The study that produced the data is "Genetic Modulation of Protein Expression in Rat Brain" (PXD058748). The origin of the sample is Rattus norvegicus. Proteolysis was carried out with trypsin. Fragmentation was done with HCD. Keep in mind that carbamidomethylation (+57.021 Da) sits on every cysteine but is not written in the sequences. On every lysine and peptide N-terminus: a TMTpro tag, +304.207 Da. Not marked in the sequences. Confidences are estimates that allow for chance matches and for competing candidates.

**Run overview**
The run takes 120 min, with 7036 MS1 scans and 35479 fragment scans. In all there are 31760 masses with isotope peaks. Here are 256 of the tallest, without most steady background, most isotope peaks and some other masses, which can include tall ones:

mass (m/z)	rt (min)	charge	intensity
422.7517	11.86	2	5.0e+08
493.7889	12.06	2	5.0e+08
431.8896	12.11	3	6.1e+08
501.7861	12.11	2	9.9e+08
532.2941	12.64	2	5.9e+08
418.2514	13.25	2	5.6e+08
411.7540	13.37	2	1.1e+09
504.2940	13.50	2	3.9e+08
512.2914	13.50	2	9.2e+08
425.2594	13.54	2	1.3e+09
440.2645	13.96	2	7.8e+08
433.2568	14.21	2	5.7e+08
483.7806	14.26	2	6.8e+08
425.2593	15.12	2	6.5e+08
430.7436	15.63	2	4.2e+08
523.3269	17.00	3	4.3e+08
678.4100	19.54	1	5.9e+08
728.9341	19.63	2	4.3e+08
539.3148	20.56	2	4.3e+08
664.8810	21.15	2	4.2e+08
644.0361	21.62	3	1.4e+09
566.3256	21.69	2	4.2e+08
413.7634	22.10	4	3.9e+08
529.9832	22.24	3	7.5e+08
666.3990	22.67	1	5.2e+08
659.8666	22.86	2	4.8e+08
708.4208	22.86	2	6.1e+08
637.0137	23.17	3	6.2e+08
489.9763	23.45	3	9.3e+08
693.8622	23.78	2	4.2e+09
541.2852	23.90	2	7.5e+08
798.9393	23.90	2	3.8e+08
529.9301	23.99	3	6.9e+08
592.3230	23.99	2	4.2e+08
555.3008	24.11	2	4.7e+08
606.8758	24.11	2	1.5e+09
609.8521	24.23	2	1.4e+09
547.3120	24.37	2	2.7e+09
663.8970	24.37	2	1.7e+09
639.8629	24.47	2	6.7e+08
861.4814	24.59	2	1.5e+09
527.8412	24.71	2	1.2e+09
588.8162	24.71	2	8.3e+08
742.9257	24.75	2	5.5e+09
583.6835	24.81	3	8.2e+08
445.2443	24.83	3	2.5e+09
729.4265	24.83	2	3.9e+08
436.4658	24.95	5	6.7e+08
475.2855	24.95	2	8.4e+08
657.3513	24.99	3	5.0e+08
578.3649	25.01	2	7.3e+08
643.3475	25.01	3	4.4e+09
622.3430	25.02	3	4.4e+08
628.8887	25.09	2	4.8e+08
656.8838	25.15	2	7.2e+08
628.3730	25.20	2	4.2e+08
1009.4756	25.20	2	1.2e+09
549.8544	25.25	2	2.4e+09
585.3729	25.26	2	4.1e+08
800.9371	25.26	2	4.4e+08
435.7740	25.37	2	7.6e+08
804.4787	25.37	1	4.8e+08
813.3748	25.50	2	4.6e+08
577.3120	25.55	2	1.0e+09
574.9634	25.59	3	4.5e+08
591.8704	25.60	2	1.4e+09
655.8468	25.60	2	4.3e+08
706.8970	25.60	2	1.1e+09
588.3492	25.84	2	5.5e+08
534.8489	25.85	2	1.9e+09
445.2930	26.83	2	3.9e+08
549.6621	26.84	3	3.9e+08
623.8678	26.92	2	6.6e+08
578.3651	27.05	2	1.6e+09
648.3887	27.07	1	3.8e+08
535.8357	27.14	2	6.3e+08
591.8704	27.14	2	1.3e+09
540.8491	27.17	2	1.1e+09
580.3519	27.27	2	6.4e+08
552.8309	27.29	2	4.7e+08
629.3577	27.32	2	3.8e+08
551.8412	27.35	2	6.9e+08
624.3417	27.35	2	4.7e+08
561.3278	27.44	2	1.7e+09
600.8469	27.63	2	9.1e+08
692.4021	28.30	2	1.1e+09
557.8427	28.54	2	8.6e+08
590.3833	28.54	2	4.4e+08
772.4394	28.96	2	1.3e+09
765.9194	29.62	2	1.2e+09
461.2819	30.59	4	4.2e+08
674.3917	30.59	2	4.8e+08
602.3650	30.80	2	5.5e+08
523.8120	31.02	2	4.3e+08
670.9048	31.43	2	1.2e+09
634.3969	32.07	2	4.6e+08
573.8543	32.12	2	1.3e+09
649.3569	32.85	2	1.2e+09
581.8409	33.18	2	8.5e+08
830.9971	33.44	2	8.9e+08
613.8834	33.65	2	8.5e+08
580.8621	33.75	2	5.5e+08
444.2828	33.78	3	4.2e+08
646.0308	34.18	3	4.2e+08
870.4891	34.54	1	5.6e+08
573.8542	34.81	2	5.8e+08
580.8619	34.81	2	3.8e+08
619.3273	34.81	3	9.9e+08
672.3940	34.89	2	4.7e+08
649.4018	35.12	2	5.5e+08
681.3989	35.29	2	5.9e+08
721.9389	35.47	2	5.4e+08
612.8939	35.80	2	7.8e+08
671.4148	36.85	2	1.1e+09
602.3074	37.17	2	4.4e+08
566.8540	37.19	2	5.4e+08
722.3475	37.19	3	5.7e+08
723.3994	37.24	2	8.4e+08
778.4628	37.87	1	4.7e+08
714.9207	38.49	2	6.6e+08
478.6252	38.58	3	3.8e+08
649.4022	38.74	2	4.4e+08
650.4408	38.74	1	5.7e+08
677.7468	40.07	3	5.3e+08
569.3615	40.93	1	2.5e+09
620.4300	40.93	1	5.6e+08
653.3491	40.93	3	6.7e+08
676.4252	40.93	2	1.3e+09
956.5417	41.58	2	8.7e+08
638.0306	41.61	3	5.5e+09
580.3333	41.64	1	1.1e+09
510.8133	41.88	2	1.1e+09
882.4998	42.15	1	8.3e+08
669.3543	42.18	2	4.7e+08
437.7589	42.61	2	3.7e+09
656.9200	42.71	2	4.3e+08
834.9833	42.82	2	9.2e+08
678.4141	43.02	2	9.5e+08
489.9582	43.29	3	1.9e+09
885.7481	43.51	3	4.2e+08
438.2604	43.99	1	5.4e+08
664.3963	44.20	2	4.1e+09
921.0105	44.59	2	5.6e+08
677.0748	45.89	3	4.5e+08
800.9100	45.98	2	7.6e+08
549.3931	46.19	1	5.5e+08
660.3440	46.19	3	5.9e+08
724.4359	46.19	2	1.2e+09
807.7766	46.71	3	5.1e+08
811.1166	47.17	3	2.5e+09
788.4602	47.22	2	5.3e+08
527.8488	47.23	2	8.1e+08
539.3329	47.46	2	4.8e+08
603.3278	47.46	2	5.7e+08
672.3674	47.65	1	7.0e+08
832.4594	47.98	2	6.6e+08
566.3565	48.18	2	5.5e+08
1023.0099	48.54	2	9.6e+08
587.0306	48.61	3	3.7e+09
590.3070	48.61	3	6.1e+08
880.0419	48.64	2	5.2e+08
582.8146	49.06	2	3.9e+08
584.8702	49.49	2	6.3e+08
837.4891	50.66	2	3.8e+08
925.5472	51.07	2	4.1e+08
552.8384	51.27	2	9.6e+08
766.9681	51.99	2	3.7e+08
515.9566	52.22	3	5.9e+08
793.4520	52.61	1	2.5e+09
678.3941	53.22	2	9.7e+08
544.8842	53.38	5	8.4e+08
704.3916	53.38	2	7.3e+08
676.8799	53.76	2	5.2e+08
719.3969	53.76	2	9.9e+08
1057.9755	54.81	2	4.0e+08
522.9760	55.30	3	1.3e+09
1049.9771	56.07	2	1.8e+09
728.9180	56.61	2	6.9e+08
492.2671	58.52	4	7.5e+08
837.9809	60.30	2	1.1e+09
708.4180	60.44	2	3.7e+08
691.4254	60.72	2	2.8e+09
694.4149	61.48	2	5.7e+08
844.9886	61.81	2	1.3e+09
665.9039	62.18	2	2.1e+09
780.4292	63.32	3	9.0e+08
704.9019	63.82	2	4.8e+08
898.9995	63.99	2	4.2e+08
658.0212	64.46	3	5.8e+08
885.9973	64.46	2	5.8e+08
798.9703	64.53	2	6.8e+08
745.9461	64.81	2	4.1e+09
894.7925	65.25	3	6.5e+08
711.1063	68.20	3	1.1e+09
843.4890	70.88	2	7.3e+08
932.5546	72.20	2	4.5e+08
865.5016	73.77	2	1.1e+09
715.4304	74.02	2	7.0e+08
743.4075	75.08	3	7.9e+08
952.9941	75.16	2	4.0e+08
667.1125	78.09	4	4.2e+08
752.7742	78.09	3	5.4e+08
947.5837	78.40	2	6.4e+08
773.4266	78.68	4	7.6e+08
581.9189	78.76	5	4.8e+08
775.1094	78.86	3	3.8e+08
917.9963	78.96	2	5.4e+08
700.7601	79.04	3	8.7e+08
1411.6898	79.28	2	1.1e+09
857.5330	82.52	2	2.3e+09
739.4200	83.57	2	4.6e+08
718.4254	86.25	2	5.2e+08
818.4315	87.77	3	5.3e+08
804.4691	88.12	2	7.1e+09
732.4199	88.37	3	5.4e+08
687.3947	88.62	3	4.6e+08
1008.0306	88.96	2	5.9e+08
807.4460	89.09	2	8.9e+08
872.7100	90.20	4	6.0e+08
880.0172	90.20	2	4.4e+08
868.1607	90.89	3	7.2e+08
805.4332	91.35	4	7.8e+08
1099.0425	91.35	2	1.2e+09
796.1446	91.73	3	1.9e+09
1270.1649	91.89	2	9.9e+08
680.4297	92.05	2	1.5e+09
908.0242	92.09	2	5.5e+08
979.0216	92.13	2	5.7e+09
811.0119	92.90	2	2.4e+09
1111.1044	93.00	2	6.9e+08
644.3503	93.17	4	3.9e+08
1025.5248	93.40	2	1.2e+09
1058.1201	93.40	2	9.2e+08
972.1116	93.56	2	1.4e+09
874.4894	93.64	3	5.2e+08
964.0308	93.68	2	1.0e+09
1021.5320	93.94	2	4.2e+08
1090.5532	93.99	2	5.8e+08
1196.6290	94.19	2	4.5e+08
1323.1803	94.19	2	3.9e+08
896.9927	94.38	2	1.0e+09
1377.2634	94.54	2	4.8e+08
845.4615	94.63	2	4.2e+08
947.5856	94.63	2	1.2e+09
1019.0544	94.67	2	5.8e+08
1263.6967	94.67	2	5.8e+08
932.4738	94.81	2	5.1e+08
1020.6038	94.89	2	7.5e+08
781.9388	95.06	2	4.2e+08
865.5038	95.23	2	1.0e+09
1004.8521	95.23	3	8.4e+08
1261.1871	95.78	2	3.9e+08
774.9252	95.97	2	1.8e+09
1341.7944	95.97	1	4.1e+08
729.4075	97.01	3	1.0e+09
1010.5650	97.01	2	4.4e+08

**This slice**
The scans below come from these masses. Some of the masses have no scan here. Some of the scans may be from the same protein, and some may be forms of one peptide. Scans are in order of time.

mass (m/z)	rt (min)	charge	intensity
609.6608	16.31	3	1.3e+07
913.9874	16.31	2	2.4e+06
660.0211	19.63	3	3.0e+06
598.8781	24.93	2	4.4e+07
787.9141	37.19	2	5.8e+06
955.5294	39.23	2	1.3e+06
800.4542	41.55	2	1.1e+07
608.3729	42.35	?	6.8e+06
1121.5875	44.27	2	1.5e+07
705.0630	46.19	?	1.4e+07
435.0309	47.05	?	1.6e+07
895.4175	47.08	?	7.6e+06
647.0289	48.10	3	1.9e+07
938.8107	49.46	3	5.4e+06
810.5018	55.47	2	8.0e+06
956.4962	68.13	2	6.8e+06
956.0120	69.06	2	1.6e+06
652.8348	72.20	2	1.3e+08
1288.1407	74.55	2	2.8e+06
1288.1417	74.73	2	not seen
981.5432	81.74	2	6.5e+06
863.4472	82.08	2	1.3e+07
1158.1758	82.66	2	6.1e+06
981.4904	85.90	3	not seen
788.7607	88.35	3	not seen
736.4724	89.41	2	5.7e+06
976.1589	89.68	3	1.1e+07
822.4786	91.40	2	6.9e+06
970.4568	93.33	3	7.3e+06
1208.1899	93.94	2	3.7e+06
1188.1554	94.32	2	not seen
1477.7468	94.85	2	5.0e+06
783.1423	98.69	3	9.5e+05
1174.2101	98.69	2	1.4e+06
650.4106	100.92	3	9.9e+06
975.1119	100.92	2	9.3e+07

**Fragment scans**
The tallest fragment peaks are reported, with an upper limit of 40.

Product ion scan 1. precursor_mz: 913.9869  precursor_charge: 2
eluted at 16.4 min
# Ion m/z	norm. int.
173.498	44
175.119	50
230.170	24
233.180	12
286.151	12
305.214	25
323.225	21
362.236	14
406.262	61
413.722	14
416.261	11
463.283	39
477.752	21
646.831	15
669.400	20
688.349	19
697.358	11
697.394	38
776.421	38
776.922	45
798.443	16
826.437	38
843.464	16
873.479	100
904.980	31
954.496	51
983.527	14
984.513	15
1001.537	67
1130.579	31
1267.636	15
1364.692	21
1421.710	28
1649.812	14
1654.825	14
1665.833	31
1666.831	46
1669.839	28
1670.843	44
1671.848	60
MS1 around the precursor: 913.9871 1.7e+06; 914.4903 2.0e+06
Marked peaks: 175.119 = y1, 416.261 = y3, 776.421 = y7, 873.479 = y8, 1001.537 = y9, 1130.579 = y10, 1267.636 = y11, 1364.692 = y12, 1421.710 = y13, 406.262 = b1, 463.283 = b2, 697.394 = b4, 826.437 = b5, 954.496 = b6, 286.151 = y2-17, 983.527 = y9-18, 984.513 = y9-17, 646.831 = b10-18(2+), 697.358 = b11-18(2+), 669.400 = a4, 798.443 = a5, 904.980 = precursor-18(2+), 305.214 = whole tag
Putative peptide: TGPHEQPSATTLQR
How sure: 0.99
Other contenders: n/a

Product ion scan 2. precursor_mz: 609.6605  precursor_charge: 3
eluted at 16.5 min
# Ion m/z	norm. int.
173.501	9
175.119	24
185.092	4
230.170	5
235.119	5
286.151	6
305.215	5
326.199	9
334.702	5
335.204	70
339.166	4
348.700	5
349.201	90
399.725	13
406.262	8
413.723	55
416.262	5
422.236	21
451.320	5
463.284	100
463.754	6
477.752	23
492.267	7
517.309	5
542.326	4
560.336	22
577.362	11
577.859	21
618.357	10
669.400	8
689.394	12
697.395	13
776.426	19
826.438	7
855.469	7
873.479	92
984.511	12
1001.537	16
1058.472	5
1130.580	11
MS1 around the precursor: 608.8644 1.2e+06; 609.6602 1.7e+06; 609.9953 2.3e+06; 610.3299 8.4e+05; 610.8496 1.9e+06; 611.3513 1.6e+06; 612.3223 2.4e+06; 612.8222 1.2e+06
Same neutral mass as scan 1, at another charge and at about the same time. The peaks in common include scan 1's b4, b5, y1, y3, y7, y8, y9 and y10.
Marked peaks: 175.119 = y1, 416.262 = y3, 517.309 = y4, 618.357 = y5, 689.394 = y6, 776.426 = y7, 873.479 = y8, 1001.537 = y9, 1130.580 = y10, 406.262 = b1, 463.284 = b2, 560.336 = b3, 697.395 = b4, 349.201 = b4(2+), 826.438 = b5, 413.723 = b5(2+), 477.752 = b6(2+), 286.151 = y2-17, 855.469 = y8-18, 984.511 = y9-17, 492.267 = y9-18(2+), 542.326 = b3-18, 669.400 = a4, 185.092 = int PS, 235.119 = int PH, 305.215 = whole tag
Putative peptide: TGPHEQPSATTLQR
How sure: 0.99
Other contenders: n/a

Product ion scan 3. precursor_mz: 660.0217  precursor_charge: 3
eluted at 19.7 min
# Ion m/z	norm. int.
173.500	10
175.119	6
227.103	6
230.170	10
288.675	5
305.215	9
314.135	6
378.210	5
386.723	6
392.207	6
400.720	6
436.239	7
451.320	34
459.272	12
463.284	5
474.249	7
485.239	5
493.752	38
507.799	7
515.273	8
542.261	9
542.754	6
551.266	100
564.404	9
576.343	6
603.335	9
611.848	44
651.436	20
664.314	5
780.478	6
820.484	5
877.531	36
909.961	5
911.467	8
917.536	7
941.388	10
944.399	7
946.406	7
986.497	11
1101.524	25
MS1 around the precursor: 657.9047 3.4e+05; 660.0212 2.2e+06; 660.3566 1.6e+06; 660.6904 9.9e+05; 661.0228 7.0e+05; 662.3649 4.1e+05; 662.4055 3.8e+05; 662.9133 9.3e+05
Marked peaks: 451.320 = y1, 564.404 = y2, 651.436 = y3, 780.478 = y4, 877.531 = y5, 576.343 = b2, 288.675 = b2(2+), 400.720 = b4(2+), 436.239 = b5(2+), 986.497 = b6, 493.752 = b6(2+), 1101.524 = b7, 551.266 = b7(2+), 664.314 = b9(2+), 392.207 = b4-17(2+), 485.239 = b6-17(2+), 542.261 = b7-18(2+), 542.754 = b7-17(2+), 227.103 = int PE, 314.135 = int PES, 305.215 = whole tag
Putative peptide: RDSHADDPESIK
How sure: 0.99
Other contenders: n/a

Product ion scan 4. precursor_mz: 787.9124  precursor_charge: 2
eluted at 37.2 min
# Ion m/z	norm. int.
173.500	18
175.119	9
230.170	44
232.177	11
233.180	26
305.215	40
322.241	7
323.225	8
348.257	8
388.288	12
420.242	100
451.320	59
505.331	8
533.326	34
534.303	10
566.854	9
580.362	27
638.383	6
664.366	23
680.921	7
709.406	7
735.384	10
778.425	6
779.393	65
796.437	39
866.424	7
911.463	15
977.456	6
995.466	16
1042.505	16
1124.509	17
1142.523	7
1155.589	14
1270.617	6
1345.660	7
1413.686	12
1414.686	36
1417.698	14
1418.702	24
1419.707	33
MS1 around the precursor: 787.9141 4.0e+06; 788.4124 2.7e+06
Marked peaks: 451.320 = y1, 580.362 = y2, 709.406 = y3, 796.437 = y4, 911.463 = y5, 1042.505 = y6, 1155.589 = y7, 420.242 = b1, 533.326 = b2, 664.366 = b3, 779.393 = b4, 866.424 = b5, 995.466 = b6, 1124.509 = b7, 778.425 = y4-18, 977.456 = b6-18, 505.331 = a2, 305.215 = whole tag
Putative peptide: DIMDSEEK
How sure: 0.99
Other contenders: n/a

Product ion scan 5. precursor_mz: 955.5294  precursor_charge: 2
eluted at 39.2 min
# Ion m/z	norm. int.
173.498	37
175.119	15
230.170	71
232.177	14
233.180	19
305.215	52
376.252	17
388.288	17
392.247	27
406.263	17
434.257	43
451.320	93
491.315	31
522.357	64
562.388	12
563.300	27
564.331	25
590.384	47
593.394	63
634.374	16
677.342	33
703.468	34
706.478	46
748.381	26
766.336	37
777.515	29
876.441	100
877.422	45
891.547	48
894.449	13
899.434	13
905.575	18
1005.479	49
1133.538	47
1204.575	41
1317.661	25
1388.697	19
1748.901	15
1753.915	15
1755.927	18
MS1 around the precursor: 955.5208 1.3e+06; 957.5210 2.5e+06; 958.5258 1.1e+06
Marked peaks: 451.320 = y1, 522.357 = y2, 593.394 = y3, 706.478 = y4, 777.515 = y5, 905.575 = y6, 434.257 = b1, 563.300 = b2, 677.342 = b3, 748.381 = b4, 877.422 = b5, 1005.479 = b6, 1133.538 = b7, 1204.575 = b8, 1317.661 = b9, 1388.697 = b10, 406.263 = a1, 305.215 = whole tag
Putative peptide: EENAEQQALAAK
How sure: 0.99
Other contenders: n/a

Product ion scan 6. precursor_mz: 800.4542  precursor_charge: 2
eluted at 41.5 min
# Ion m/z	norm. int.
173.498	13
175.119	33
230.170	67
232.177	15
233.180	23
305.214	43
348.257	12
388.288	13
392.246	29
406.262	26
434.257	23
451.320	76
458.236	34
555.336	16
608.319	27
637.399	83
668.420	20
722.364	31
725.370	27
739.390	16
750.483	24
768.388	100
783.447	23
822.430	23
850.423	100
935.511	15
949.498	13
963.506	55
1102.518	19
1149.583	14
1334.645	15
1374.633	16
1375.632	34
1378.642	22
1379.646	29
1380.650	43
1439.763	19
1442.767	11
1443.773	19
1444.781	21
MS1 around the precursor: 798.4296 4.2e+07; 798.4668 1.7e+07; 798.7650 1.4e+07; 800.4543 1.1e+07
Marked peaks: 451.320 = y1, 637.399 = y2, 750.483 = y3, 392.246 = b1, 608.319 = b3, 722.364 = b4, 850.423 = b5, 963.506 = b6, 1149.583 = b7, 822.430 = a5, 935.511 = a6, 305.214 = whole tag
Putative peptide: SSENQIWK
How sure: 0.99
Other contenders: n/a

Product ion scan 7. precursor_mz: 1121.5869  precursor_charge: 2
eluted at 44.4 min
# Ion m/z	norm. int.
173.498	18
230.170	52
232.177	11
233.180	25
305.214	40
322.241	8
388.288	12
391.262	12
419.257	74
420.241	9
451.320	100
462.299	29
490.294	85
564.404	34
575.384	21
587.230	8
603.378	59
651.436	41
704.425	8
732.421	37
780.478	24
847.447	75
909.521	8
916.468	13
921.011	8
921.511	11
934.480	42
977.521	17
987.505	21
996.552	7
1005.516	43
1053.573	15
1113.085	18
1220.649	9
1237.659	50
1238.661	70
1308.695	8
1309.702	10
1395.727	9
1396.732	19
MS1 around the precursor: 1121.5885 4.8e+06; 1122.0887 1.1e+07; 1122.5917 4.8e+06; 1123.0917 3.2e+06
Marked peaks: 451.320 = y1, 564.404 = y2, 651.436 = y3, 780.478 = y4, 909.521 = y5, 996.552 = y6, 1053.573 = y7, 1237.659 = y9, 1308.695 = y10, 1395.727 = y11, 419.257 = b1, 490.294 = b2, 603.378 = b3, 732.421 = b4, 847.447 = b5, 934.480 = b6, 1005.516 = b7, 916.468 = b6-18, 987.505 = b7-18, 391.262 = a1, 462.299 = a2, 575.384 = a3, 704.425 = a4, 977.521 = a7, 587.230 = int PSGSEE, 305.214 = whole tag, 1238.661 = y9 M+1, 1309.702 = y10 M+1
Putative peptide: NALEDSAPSGSEESLK
How sure: 0.99
Other contenders: n/a

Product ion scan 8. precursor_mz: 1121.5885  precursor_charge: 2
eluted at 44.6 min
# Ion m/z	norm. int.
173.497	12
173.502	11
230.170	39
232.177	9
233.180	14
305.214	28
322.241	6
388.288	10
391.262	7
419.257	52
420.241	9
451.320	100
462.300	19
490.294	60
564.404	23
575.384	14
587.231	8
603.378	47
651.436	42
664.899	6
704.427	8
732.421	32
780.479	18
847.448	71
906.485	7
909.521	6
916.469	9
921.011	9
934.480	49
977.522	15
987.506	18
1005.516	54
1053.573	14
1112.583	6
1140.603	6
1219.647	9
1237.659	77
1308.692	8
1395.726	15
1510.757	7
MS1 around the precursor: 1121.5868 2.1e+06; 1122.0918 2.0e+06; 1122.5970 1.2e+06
Same precursor as scan 7 and at about the same time. The peaks in common include that scan's y2, y3, y4, y5, y7, y9, y10 and y11.
Marked peaks: 451.320 = y1, 564.404 = y2, 651.436 = y3, 780.479 = y4, 909.521 = y5, 1053.573 = y7, 1140.603 = y8, 1237.659 = y9, 1308.692 = y10, 1395.726 = y11, 1510.757 = y12, 419.257 = b1, 490.294 = b2, 603.378 = b3, 732.421 = b4, 847.448 = b5, 934.480 = b6, 1005.516 = b7, 1219.647 = y9-18, 916.469 = b6-18, 987.506 = b7-18, 391.262 = a1, 462.300 = a2, 575.384 = a3, 704.427 = a4, 906.485 = a6, 977.522 = a7, 1112.583 = precursor-18(2+), 587.231 = int PSGSEE, 305.214 = whole tag
Putative peptide: NALEDSAPSGSEESLK
How sure: 0.99
Other contenders: n/a

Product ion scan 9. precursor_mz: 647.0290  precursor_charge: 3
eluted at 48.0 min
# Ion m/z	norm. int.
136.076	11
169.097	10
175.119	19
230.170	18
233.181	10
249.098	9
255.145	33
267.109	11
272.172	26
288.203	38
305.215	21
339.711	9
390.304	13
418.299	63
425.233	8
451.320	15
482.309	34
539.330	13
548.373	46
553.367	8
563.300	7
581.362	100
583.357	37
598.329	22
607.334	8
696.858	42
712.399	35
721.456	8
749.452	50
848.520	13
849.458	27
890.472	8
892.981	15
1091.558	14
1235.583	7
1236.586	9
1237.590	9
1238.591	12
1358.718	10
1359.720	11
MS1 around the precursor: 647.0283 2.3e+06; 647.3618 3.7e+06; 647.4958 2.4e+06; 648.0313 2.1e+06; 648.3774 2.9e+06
Marked peaks: 175.119 = y1, 272.172 = y2, 482.309 = y4, 583.357 = y5, 712.399 = y6, 849.458 = y7, 425.233 = y7(2+), 1091.558 = y9, 1358.718 = y12, 418.299 = b1, 581.362 = b2, 749.452 = b4, 848.520 = b5, 255.145 = y2-17, 390.304 = a1, 553.367 = a2, 721.456 = a4, 169.097 = int PA, 249.098 = int HE-18, 267.109 = int HE, 136.076 = imm(Y), 305.215 = whole tag, 1359.720 = y12 M+1
Putative peptide: LYPAVNQHETPLPR
How sure: 0.99
Other contenders: n/a

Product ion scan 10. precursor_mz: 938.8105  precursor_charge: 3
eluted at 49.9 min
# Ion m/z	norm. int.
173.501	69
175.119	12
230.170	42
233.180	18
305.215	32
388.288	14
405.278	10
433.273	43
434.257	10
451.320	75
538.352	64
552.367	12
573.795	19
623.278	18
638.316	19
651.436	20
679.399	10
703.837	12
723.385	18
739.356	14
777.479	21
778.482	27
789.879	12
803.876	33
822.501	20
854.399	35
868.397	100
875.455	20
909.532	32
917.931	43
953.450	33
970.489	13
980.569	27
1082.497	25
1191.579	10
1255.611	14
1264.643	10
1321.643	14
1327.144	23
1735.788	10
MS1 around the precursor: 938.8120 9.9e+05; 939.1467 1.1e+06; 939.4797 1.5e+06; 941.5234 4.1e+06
Marked peaks: 451.320 = y1, 538.352 = y2, 651.436 = y3, 822.501 = y5, 909.532 = y6, 980.569 = y7, 970.489 = y15(2+), 1191.579 = y19(2+), 433.273 = b1, 875.455 = b5, 573.795 = b7(2+), 638.316 = b8(2+), 703.837 = b9(2+), 739.356 = b10(2+), 803.876 = b11(2+), 1735.788 = b12, 868.397 = b12(2+), 917.931 = b13(2+), 953.450 = b14(2+), 1082.497 = b17(2+), 405.278 = a1, 305.215 = whole tag
Putative peptide: QAQQDRDEMAEEVASGNLSK
How sure: 0.99
Other contenders: n/a

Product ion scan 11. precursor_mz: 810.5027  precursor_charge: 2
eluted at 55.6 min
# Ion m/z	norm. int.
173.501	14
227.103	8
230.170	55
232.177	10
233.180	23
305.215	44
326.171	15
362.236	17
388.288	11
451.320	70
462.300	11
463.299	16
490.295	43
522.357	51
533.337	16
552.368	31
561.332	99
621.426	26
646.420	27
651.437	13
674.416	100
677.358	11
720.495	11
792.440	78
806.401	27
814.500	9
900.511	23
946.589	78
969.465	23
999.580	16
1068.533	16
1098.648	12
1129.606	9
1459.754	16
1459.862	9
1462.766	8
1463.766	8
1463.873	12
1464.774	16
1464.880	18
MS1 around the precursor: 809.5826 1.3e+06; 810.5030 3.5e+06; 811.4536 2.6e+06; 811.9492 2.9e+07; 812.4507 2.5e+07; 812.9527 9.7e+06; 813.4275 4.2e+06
Marked peaks: 451.320 = y1, 522.357 = y2, 621.426 = y3, 720.495 = y4, 946.589 = y6, 362.236 = b1, 490.295 = b2, 561.332 = b3, 674.416 = b4, 900.511 = b6, 999.580 = b7, 1098.648 = b8, 462.300 = a2, 533.337 = a3, 646.420 = a4, 227.103 = int PE, 326.171 = int PEV, 305.215 = whole tag
Putative peptide: GQALPEVVAK
How sure: 0.99
Other contenders: n/a

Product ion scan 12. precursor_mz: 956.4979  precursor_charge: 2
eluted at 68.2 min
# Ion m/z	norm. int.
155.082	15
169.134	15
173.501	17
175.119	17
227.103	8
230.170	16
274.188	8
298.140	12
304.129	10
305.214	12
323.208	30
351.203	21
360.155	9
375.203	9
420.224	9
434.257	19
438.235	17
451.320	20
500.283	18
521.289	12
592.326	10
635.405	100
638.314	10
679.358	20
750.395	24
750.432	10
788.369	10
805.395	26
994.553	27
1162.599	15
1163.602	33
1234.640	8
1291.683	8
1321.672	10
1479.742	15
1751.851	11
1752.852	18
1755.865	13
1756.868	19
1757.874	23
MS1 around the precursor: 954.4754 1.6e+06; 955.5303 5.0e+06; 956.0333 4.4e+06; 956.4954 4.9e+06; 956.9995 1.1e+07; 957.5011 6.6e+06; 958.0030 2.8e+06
Marked peaks: 175.119 = y1, 805.395 = y8, 1162.599 = y11, 434.257 = b1, 521.289 = b2, 592.326 = b3, 679.358 = b4, 750.395 = b5, 788.369 = y8-17, 305.214 = whole tag
Putative peptide: ESASAPFIPFSGGGQR
How sure: 0.90
Other contenders: n/a

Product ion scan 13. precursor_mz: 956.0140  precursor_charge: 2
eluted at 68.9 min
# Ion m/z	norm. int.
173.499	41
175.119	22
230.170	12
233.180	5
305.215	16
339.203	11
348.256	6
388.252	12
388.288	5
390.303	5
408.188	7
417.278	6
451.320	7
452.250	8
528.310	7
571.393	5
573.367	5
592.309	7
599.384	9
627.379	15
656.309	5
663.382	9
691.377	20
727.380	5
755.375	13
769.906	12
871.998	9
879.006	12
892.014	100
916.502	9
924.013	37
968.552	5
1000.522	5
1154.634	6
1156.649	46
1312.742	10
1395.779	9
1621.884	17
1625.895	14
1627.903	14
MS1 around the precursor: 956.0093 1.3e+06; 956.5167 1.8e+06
Marked peaks: 175.119 = y1, 571.393 = y5, 1156.649 = y10, 1312.742 = y12, 452.250 = b1, 656.309 = b3, 755.375 = b4, 1395.779 = y13-64, 592.309 = b3-64, 691.377 = b4-64, 727.380 = a4, 924.013 = precursor-64(2+), 305.215 = whole tag
Putative peptide: M[+15.9949]M[+15.9949]GVPLQCSALLVR
How sure: 0.90
Other contenders: n/a

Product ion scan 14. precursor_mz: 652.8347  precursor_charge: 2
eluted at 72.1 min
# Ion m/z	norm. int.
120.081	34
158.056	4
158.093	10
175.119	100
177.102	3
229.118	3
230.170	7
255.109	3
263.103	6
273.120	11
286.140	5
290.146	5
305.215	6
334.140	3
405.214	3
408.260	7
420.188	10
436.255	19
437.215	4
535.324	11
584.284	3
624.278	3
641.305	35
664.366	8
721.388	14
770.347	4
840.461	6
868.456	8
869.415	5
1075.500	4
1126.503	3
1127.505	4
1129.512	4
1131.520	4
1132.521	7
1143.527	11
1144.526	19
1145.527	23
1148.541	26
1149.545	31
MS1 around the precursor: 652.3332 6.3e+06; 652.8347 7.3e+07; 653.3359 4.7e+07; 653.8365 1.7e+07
Marked peaks: 175.119 = y1, 290.146 = y2, 437.215 = y3, 584.284 = y4, 641.305 = y5, 770.347 = y6, 869.415 = y7, 436.255 = b1, 535.324 = b2, 664.366 = b3, 721.388 = b4, 868.456 = b5, 158.093 = y1-17, 273.120 = y2-17, 420.188 = y3-17, 624.278 = y5-17, 408.260 = a1, 840.461 = a5, 229.118 = int VE, 263.103 = int FD, 286.140 = int VEG, 334.140 = int EGF, 120.081 = imm(F), 305.215 = whole tag
Putative peptide: MVEGFFDR
How sure: 0.99
Other contenders: n/a

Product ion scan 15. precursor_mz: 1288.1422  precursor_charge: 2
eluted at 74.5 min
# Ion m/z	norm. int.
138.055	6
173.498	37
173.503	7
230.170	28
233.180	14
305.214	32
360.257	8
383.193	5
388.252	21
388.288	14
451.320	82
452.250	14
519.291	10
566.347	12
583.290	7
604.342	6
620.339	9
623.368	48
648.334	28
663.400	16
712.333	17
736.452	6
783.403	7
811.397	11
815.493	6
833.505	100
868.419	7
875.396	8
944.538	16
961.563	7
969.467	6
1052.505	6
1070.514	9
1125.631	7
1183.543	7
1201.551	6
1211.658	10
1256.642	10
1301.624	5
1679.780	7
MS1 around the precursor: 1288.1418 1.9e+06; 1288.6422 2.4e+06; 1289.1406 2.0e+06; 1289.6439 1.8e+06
Marked peaks: 451.320 = y1, 566.347 = y2, 623.368 = y3, 736.452 = y4, 833.505 = y5, 961.563 = y6, 1211.658 = y8, 452.250 = b1, 583.290 = b2, 712.333 = b3, 875.396 = b4, 815.493 = y5-18, 944.538 = y6-17, 519.291 = b2-64, 648.334 = b3-64, 811.397 = b4-64, 868.419 = b5-64, 969.467 = b6-64, 1070.514 = b7-64, 1201.551 = b8-64, 383.193 = int PLGD, 305.214 = whole tag
Putative peptide: M[+15.9949]MEYGTTMVSYQPLGDK
How sure: 0.95
Other contenders: n/a

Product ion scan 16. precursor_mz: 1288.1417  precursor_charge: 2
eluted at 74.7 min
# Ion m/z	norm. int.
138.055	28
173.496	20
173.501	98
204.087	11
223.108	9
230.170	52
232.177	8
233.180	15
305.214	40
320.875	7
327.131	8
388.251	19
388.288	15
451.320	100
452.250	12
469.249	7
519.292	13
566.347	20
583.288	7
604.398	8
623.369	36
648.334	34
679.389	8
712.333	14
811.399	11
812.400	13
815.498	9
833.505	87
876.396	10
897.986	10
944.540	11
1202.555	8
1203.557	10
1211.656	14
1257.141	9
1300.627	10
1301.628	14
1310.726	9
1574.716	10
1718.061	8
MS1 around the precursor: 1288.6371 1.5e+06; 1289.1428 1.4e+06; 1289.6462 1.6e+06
Same precursor as scan 15 and at about the same time. The peaks in common include that scan's b1, b2, b3, y1, y2, y3, y5 and y8.
Marked peaks: 451.320 = y1, 566.347 = y2, 623.369 = y3, 833.505 = y5, 1211.656 = y8, 1310.726 = y9, 452.250 = b1, 583.288 = b2, 712.333 = b3, 815.498 = y5-18, 944.540 = y6-17, 519.292 = b2-64, 648.334 = b3-64, 811.399 = b4-64, 1300.627 = b9-64, 305.214 = whole tag, 1301.628 = b9-64 M+1
Putative peptide: M[+15.9949]MEYGTTMVSYQPLGDK
How sure: 0.98
Other contenders: n/a

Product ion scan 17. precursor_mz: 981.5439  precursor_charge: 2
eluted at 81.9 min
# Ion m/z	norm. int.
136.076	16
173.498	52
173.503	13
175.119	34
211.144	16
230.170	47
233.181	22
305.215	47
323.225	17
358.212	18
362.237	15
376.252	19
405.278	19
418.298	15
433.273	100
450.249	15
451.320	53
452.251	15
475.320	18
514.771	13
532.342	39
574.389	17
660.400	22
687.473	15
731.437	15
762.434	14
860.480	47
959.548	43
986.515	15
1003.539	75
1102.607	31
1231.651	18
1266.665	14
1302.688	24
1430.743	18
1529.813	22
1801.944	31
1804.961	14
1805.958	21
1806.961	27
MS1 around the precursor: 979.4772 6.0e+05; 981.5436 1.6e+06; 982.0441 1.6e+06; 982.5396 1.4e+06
Marked peaks: 175.119 = y1, 762.434 = y6, 1003.539 = y9, 1102.607 = y10, 1231.651 = y11, 1302.688 = y12, 1430.743 = y13, 1529.813 = y14, 433.273 = b1, 532.342 = b2, 660.400 = b3, 731.437 = b4, 860.480 = b5, 959.548 = b6, 986.515 = y9-17, 405.278 = a1, 211.144 = int PI, 358.212 = int PIF, 452.251 = int PGSPI, 305.215 = whole tag
Putative peptide: QVQAEVPGSPIFVMR
How sure: 0.99
Other contenders: n/a

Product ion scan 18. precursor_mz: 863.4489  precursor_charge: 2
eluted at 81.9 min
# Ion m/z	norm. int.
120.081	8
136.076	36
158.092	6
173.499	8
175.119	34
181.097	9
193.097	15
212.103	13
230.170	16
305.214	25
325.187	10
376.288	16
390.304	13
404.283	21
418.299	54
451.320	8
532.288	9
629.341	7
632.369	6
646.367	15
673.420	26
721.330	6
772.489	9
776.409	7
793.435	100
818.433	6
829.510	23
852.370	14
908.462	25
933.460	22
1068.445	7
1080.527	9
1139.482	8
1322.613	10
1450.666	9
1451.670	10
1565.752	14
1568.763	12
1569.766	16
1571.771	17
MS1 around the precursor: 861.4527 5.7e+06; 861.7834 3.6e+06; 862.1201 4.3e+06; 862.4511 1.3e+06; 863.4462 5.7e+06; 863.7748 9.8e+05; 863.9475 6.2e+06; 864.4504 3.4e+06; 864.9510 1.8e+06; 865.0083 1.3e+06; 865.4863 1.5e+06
Marked peaks: 175.119 = y1, 646.367 = y5, 793.435 = y6, 908.462 = y7, 1322.613 = y11, 404.283 = b1, 632.369 = b3, 818.433 = b5, 933.460 = b6, 1080.527 = b7, 158.092 = y1-17, 532.288 = y4-17, 629.341 = y5-17, 776.409 = y6-17, 376.288 = a1, 212.103 = int PN, 325.187 = int PNL, 120.081 = imm(F), 305.214 = whole tag
Putative peptide: VNNADDFPNLFR
How sure: 0.99
Other contenders: n/a

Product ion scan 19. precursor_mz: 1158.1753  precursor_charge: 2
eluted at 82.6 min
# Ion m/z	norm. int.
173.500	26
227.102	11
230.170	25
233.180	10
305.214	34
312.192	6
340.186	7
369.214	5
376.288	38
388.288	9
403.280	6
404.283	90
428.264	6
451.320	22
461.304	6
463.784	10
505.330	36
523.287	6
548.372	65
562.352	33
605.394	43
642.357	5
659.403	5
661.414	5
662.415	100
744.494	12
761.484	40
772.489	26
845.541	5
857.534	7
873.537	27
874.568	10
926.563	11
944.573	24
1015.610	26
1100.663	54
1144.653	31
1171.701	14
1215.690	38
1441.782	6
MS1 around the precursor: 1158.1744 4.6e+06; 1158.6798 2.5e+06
Marked peaks: 451.320 = y1, 548.372 = y2, 605.394 = y3, 662.415 = y4, 761.484 = y5, 874.568 = y6, 1100.663 = y8, 1171.701 = y9, 404.283 = b1, 505.330 = b2, 562.352 = b3, 659.403 = b4, 772.489 = b5, 873.537 = b6, 944.573 = b7, 1015.610 = b8, 1144.653 = b9, 1215.690 = b10, 1441.782 = b12, 857.534 = y6-17, 642.357 = y10-17(2+), 926.563 = b7-18, 376.288 = a1, 744.494 = a5, 845.541 = a6, 227.102 = int PE, 312.192 = int PLT, 340.186 = int PEI, 369.214 = int TGPL, 305.214 = whole tag
Putative peptide: VTGPLTAAEAPEIVGGPK
How sure: 0.99
Other contenders: n/a

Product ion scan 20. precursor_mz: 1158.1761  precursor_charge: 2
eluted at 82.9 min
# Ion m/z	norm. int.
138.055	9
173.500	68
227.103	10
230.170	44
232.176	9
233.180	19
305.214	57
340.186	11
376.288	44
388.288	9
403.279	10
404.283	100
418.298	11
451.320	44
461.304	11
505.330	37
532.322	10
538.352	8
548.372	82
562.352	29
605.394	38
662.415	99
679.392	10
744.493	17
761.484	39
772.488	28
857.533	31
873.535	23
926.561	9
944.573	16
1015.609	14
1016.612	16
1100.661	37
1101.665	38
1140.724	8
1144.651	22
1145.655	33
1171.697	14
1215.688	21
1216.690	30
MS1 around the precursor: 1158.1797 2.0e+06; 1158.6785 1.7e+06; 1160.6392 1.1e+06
The same precursor as scan 19 and at about the same time. The peaks in common include scan 19's b10, y1, y2, y3, y4, y5, y8 and y9.
Marked peaks: 451.320 = y1, 548.372 = y2, 605.394 = y3, 662.415 = y4, 761.484 = y5, 1100.661 = y8, 1171.697 = y9, 404.283 = b1, 505.330 = b2, 562.352 = b3, 772.488 = b5, 873.535 = b6, 944.573 = b7, 1015.609 = b8, 1144.651 = b9, 1215.688 = b10, 857.533 = y6-17, 926.561 = b7-18, 376.288 = a1, 744.493 = a5, 227.103 = int PE, 340.186 = int PEI, 305.214 = whole tag, 1016.612 = b8 M+1, 1101.665 = y8 M+1, 1216.690 = b10 M+1
Putative peptide: VTGPLTAAEAPEIVGGPK
How sure: 0.99
Other contenders: n/a

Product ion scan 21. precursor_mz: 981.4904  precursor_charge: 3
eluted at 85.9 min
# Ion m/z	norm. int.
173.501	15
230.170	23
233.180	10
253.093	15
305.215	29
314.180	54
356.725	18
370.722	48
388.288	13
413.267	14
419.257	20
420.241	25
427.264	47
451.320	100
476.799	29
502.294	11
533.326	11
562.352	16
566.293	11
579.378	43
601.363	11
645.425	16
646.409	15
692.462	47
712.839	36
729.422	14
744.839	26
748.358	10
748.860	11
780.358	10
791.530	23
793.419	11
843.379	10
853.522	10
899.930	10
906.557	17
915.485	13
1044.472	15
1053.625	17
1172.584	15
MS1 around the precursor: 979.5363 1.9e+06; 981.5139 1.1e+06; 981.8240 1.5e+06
Marked peaks: 451.320 = y1, 579.378 = y2, 692.462 = y3, 791.530 = y4, 906.557 = y5, 1053.625 = y6, 419.257 = b1, 566.293 = b2, 793.419 = b4, 744.839 = b10(2+), 780.358 = b11(2+), 562.352 = y2-17, 502.294 = b2-64, 601.363 = b3-64, 729.422 = b4-64, 915.485 = b6-64, 1172.584 = b8-64, 843.379 = b13-18(2+), 305.215 = whole tag
Putative peptide: NM[+15.9949]VQADQEHDASGWFDVLQK
How sure: 0.99
Other contenders: n/a

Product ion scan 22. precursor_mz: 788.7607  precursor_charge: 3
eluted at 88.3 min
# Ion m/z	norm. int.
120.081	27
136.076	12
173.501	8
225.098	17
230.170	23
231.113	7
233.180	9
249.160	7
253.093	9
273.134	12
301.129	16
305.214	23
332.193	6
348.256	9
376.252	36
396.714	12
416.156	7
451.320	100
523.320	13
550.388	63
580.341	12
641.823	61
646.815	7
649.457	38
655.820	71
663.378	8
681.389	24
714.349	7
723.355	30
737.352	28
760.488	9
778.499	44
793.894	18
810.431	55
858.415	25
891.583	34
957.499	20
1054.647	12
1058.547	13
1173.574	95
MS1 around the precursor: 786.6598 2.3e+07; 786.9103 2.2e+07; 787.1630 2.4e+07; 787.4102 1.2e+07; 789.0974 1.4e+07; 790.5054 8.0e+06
Marked peaks: 451.320 = y1, 550.388 = y2, 649.457 = y3, 778.499 = y4, 891.583 = y5, 1054.647 = y6, 376.252 = b1, 523.320 = b2, 580.341 = b3, 681.389 = b4, 810.431 = b5, 957.499 = b6, 1058.547 = b7, 1173.574 = b8, 655.820 = b9(2+), 737.352 = b10(2+), 793.894 = b11(2+), 858.415 = b12(2+), 760.488 = y4-18, 663.378 = b4-18, 646.815 = b9-18(2+), 348.256 = a1, 225.098 = int DH-28, 253.093 = int DH, 273.134 = int HY-28, 301.129 = int HY, 416.156 = int DHY, 120.081 = imm(F), 136.076 = imm(Y), 305.214 = whole tag
Putative peptide: AFGTEFTDHYIEVVK
How sure: 0.99
Other contenders: n/a

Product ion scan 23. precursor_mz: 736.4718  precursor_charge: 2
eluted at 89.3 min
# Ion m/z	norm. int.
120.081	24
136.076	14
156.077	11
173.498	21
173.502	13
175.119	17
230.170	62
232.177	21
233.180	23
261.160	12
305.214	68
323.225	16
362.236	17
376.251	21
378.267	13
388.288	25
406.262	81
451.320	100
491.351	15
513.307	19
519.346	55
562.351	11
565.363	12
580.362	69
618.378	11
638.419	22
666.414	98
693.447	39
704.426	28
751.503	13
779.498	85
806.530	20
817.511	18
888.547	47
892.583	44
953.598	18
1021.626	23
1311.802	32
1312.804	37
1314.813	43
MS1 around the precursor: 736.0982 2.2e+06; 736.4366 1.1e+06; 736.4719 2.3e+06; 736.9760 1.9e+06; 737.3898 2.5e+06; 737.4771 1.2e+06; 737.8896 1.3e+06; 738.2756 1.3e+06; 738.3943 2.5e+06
Marked peaks: 451.320 = y1, 580.362 = y2, 693.447 = y3, 806.530 = y4, 953.598 = y5, 406.262 = b1, 519.346 = b2, 666.414 = b3, 779.498 = b4, 892.583 = b5, 1021.626 = b6, 562.351 = y2-18, 378.267 = a1, 491.351 = a2, 638.419 = a3, 751.503 = a4, 261.160 = int LF, 120.081 = imm(F), 305.214 = whole tag
Putative peptide: TLFLIEK
How sure: 0.60
Other contenders: TIFLLEK (0.40)
Mass alone cannot separate the I and L versions.

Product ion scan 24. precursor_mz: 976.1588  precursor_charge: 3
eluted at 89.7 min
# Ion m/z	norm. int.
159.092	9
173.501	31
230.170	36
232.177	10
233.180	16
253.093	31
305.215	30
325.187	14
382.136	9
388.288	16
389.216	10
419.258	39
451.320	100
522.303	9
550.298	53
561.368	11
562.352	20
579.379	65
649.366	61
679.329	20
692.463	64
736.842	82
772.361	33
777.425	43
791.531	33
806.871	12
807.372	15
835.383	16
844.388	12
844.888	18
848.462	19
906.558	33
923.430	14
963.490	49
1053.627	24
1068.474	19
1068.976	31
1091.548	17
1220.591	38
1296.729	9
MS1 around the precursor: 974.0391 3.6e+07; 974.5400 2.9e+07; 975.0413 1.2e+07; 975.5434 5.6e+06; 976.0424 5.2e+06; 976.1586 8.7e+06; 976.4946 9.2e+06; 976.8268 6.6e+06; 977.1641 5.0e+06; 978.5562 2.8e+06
Against scan 21, this peptide measures about 15.99 Da lighter. Shared peaks include scan 21's b1, y1, y2, y3, y4, y5 and y6. Moved by the same mass, divided by the ion's charge: that scan's b2 to 550.298, b4 to 777.425, b10(2+) to 736.842, b11(2+) to 772.361.
Marked peaks: 451.320 = y1, 579.379 = y2, 692.463 = y3, 791.531 = y4, 906.558 = y5, 1053.627 = y6, 1296.729 = y8, 419.258 = b1, 550.298 = b2, 649.366 = b3, 777.425 = b4, 848.462 = b5, 963.490 = b6, 1091.548 = b7, 1220.591 = b8, 679.329 = b9(2+), 736.842 = b10(2+), 772.361 = b11(2+), 844.388 = b13(2+), 1068.474 = b16(2+), 561.368 = y2-18, 562.352 = y2-17, 806.871 = b12-18(2+), 835.383 = b13-18(2+), 522.303 = a2, 253.093 = int HD, 382.136 = int EHD, 159.092 = imm(W), 305.215 = whole tag, 807.372 = b12-18(2+) M+1, 844.888 = b13(2+) M+1, 1068.976 = b16(2+) M+1
Putative peptide: NMVQADQEHDASGWFDVLQK
How sure: 0.99
Other contenders: n/a

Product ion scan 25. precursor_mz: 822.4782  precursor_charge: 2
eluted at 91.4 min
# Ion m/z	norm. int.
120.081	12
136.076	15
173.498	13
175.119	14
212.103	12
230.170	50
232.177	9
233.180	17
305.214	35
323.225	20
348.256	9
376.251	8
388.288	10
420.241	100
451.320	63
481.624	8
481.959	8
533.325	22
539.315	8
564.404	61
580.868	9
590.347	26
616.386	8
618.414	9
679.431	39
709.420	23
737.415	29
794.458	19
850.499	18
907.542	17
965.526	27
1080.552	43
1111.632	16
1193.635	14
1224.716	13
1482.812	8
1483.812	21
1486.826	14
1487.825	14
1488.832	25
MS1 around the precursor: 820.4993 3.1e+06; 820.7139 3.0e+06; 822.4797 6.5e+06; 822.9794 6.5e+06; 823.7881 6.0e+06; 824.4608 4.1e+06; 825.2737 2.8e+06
Marked peaks: 451.320 = y1, 564.404 = y2, 679.431 = y3, 794.458 = y4, 907.542 = y5, 1111.632 = y7, 1224.716 = y8, 420.241 = b1, 533.325 = b2, 590.347 = b3, 737.415 = b4, 850.499 = b5, 965.526 = b6, 1080.552 = b7, 1193.635 = b8, 709.420 = a4, 120.081 = imm(F), 305.214 = whole tag
Putative peptide: DIGFLDDLK
How sure: 0.99
Other contenders: n/a

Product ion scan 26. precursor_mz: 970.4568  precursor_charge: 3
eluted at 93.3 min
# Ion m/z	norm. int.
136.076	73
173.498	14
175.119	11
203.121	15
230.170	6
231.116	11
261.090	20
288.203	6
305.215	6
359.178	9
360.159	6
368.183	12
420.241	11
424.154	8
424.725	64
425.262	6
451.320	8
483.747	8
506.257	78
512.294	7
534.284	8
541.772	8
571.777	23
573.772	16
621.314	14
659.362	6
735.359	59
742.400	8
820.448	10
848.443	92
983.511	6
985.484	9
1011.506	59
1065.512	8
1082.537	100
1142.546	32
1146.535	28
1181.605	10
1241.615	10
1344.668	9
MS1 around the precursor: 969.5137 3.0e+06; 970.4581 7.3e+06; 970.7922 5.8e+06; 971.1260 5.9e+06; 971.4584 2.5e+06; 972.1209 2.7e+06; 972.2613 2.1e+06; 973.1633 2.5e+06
Marked peaks: 175.119 = y1, 288.203 = y2, 425.262 = y3, 512.294 = y4, 659.362 = y5, 1146.535 = y10, 573.772 = y10(2+), 420.241 = b1, 534.284 = b2, 621.314 = b3, 735.359 = b4, 848.443 = b5, 1011.506 = b6, 1142.546 = b7, 1241.615 = b8, 742.400 = y6-64, 985.484 = y9-64, 1082.537 = y10-64, 541.772 = y10-64(2+), 1181.605 = y11-64, 1344.668 = y12-64, 820.448 = a5, 983.511 = a6, 203.121 = int MV-28, 231.116 = int MV, 261.090 = int ME, 360.159 = int VME, 424.154 = int MEY, 136.076 = imm(Y), 305.215 = whole tag
Putative peptide: DNSNLYMVMEYVPGGEM[+15.9949]FSHLR
How sure: 0.98
Other contenders: n/a

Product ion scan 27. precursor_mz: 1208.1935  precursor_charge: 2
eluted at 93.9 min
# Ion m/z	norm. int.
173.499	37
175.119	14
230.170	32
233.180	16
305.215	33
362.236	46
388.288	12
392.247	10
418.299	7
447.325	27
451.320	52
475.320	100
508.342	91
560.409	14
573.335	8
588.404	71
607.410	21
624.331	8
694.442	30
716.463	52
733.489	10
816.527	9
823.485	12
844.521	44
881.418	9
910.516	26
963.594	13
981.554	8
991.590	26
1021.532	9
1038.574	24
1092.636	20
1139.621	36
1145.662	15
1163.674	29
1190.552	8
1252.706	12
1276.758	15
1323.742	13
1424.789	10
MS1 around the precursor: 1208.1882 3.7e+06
Marked peaks: 451.320 = y1, 508.342 = y2, 607.410 = y3, 694.442 = y4, 823.485 = y5, 910.516 = y6, 981.554 = y7, 1038.574 = y8, 1139.621 = y9, 1252.706 = y10, 1323.742 = y11, 1424.789 = y12, 362.236 = b1, 475.320 = b2, 588.404 = b3, 716.463 = b4, 844.521 = b5, 991.590 = b6, 1092.636 = b7, 1163.674 = b8, 1276.758 = b9, 1145.662 = b8-18, 447.325 = a2, 560.409 = a3, 816.527 = a5, 963.594 = a6, 305.215 = whole tag
Putative peptide: GLIQQFTAITGASESVGK
How sure: 0.99
Other contenders: n/a

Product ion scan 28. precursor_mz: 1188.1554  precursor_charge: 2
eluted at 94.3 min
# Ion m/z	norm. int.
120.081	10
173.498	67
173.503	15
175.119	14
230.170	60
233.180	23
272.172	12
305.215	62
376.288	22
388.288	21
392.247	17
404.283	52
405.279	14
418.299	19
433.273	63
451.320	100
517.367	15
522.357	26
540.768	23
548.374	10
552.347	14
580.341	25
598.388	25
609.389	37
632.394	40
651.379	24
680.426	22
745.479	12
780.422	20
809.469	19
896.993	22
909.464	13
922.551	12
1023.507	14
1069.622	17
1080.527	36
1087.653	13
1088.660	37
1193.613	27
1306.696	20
Marked peaks: 451.320 = y1, 522.357 = y2, 609.389 = y3, 680.426 = y4, 809.469 = y5, 922.551 = y6, 1069.622 = y7, 433.273 = b1, 580.341 = b2, 651.379 = b3, 780.422 = b4, 909.464 = b5, 1023.507 = b6, 1080.527 = b7, 1193.613 = b8, 1306.696 = b9, 405.279 = a1, 552.347 = a2, 120.081 = imm(F), 305.215 = whole tag
Putative peptide: QFAEENGLLFLEASAK
How sure: 0.99
Other contenders: n/a

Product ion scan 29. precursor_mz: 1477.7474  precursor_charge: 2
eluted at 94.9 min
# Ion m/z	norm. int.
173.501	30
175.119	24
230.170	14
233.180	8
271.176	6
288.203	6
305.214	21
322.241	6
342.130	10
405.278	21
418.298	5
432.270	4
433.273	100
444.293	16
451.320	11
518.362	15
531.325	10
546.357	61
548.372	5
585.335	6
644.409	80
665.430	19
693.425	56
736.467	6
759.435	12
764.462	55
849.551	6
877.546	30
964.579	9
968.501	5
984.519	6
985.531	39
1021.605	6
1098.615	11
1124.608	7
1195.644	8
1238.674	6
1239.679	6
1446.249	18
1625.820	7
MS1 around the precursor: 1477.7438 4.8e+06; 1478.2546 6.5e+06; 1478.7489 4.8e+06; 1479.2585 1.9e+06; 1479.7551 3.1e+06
Marked peaks: 175.119 = y1, 288.203 = y2, 444.293 = y4, 531.325 = y5, 644.409 = y6, 759.435 = y7, 985.531 = y9, 1098.615 = y10, 433.273 = b1, 546.357 = b2, 693.425 = b3, 764.462 = b4, 877.546 = b5, 964.579 = b6, 1124.608 = b7, 1195.644 = b8, 271.176 = y2-17, 968.501 = y9-17, 1238.674 = y12-64, 405.278 = a1, 518.362 = a2, 665.430 = a3, 736.467 = a4, 849.551 = a5, 342.130 = int PED, 305.214 = whole tag, 1239.679 = y12-64 M+1
Putative peptide: QLFALSCAAEEQGM[+15.9949]LPEDLSGVIR
How sure: 0.99
Other contenders: n/a

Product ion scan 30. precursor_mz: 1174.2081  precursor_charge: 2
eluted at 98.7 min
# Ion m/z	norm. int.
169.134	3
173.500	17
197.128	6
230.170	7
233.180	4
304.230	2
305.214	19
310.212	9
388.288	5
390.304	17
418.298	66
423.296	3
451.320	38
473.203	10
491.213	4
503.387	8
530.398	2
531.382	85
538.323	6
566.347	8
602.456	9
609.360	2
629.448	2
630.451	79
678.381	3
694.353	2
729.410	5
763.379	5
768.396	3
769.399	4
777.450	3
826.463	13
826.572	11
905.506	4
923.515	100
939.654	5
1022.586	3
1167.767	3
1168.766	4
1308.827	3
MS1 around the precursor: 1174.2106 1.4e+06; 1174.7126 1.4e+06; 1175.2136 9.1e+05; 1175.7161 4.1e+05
Marked peaks: 451.320 = y1, 566.347 = y2, 729.410 = y3, 826.463 = y4, 923.515 = y5, 1022.586 = y6, 418.298 = b1, 531.382 = b2, 630.451 = b3, 826.572 = b5, 939.654 = b6, 1167.767 = b8, 905.506 = y5-18, 390.304 = a1, 503.387 = a2, 602.456 = a3, 169.134 = int VP-28, 197.128 = int VP, 310.212 = int IVP, 423.296 = int PVLL, 473.203 = int PPYD, 538.323 = int PVLLD, 609.360 = int PVLLDA, 305.214 = whole tag, 1168.766 = b8 M+1
Putative peptide: LIVPVLLDASVPPYDK
How sure: 0.99
Other contenders: n/a

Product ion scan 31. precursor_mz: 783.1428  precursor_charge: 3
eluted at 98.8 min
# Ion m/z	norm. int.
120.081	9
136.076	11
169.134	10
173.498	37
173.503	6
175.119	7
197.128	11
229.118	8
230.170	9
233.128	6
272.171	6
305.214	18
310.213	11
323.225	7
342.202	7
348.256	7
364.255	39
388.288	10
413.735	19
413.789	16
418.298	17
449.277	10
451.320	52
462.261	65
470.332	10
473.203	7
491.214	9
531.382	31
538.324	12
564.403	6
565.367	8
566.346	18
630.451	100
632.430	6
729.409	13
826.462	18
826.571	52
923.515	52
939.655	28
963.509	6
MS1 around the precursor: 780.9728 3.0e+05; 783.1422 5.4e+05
Same neutral mass as scan 30, in a different charge state and at about the same time. Recurring here: that scan's b3, b5, b6, y1, y2, y3, y4 and y5.
Marked peaks: 451.320 = y1, 566.346 = y2, 729.409 = y3, 826.462 = y4, 413.735 = y4(2+), 923.515 = y5, 462.261 = y5(2+), 418.298 = b1, 531.382 = b2, 630.451 = b3, 826.571 = b5, 939.655 = b6, 169.134 = int VP-28, 197.128 = int VP, 229.118 = int LD, 310.213 = int IVP, 342.202 = int LLD, 473.203 = int PPYD, 538.324 = int PVLLD, 136.076 = imm(Y), 305.214 = whole tag
Putative peptide: LIVPVLLDASVPPYDK
How sure: 0.99
Other contenders: n/a

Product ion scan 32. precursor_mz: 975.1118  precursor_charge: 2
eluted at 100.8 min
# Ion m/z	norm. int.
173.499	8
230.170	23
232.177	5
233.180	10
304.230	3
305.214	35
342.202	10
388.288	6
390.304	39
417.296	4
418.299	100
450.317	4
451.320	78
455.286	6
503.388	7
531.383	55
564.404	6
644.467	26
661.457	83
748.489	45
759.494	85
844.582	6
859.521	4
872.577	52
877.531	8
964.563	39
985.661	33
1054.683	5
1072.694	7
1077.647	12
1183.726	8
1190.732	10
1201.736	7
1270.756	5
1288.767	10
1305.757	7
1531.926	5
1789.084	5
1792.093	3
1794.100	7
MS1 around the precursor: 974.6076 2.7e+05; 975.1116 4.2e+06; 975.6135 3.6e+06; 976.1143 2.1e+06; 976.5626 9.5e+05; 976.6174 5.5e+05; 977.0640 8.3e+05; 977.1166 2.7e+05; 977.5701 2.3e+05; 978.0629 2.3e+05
Marked peaks: 451.320 = y1, 564.404 = y2, 661.457 = y3, 748.489 = y4, 877.531 = y5, 964.563 = y6, 1077.647 = y7, 1190.732 = y8, 1305.757 = y9, 1531.926 = y11, 418.299 = b1, 531.383 = b2, 644.467 = b3, 759.494 = b4, 872.577 = b5, 985.661 = b6, 1072.694 = b7, 1201.736 = b8, 1288.767 = b9, 859.521 = y5-18, 1054.683 = b7-18, 1183.726 = b8-18, 1270.756 = b9-18, 390.304 = a1, 503.388 = a2, 844.582 = a5, 342.202 = int ILD, 455.286 = int ILDL, 305.214 = whole tag
Putative peptide: IILDLISESPIK
How sure: 0.99
Other contenders: n/a

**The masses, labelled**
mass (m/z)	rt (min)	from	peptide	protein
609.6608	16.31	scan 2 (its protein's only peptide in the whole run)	TGPHEQPSATTLQR	Mtss2 (rests on one peptide)
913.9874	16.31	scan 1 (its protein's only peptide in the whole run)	TGPHEQPSATTLQR	Mtss2 (rests on one peptide)
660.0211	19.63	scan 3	RDSHADDPESIK	Eukaryotic translation initiation factor 4 gamma, 3 (Predicted), isoform CRA_b (A6ITF6)
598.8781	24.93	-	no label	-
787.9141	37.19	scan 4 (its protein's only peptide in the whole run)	DIMDSEEK	Trim5 (rests on one peptide)
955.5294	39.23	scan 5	EENAEQQALAAK	Smc3
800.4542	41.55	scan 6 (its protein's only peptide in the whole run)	SSENQIWK	Zc3h7b (rests on one peptide)
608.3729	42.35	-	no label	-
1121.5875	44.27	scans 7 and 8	NALEDSAPSGSEESLK	Ptprz1
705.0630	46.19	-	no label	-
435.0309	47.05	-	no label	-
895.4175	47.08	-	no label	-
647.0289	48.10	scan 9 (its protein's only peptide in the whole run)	LYPAVNQHETPLPR	Ranbp10 (rests on one peptide)
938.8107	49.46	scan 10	QAQQDRDEMAEEVASGNLSK	Myh14
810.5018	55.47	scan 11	GQALPEVVAK	Aldh1l1
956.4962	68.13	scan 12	ESASAPFIPFSGGGQR	Aspscr1
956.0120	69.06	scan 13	M[+15.9949]M[+15.9949]GVPLQCSALLVR	Gad2
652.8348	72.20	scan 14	MVEGFFDR	Glud1
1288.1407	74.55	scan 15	M[+15.9949]MEYGTTMVSYQPLGDK	Gad2
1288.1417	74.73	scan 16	M[+15.9949]MEYGTTMVSYQPLGDK	Gad2
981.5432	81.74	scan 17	QVQAEVPGSPIFVMR	Acaca
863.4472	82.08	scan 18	VNNADDFPNLFR	Acaca
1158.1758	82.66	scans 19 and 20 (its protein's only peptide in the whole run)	VTGPLTAAEAPEIVGGPK	Armcx2 (rests on one peptide)
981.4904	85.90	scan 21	NM[+15.9949]VQADQEHDASGWFDVLQK	Htt
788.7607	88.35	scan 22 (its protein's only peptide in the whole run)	AFGTEFTDHYIEVVK	Coq8b (rests on one peptide)
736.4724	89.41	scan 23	TLFLIEK (I or L uncertain)	Mx2 (or a close relative)
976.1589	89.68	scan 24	NMVQADQEHDASGWFDVLQK	Htt
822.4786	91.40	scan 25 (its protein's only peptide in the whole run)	DIGFLDDLK	Pus10 (rests on one peptide)
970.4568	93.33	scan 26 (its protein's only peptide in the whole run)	DNSNLYMVMEYVPGGEM[+15.9949]FSHLR	Prkacb (or a close relative) (rests on one peptide)
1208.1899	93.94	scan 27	GLIQQFTAITGASESVGK	Ubxn7
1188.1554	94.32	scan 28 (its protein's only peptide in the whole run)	QFAEENGLLFLEASAK	Rab14 (rests on one peptide)
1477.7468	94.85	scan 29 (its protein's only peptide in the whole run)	QLFALSCAAEEQGM[+15.9949]LPEDLSGVIR	Gnai2 (rests on one peptide)
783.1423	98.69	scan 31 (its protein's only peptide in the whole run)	LIVPVLLDASVPPYDK	Stxbp2 (rests on one peptide)
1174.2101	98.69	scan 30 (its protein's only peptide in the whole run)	LIVPVLLDASVPPYDK	Stxbp2 (rests on one peptide)
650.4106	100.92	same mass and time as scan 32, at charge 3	IILDLISESPIK	Hnrnpk
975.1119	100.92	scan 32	IILDLISESPIK	Hnrnpk

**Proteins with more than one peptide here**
- Scans 13, 15 and 16: 2 peptides of Glutamate decarboxylase 2 (Gad2, Q05683). These scans cover residues 397-410 and 537-553 of its 585 residues.
- Scans 17 and 18: 2 peptides of Acetyl-CoA carboxylase 1 (Acaca, P11497). These scans cover residues 323-349 of its 2345 residues.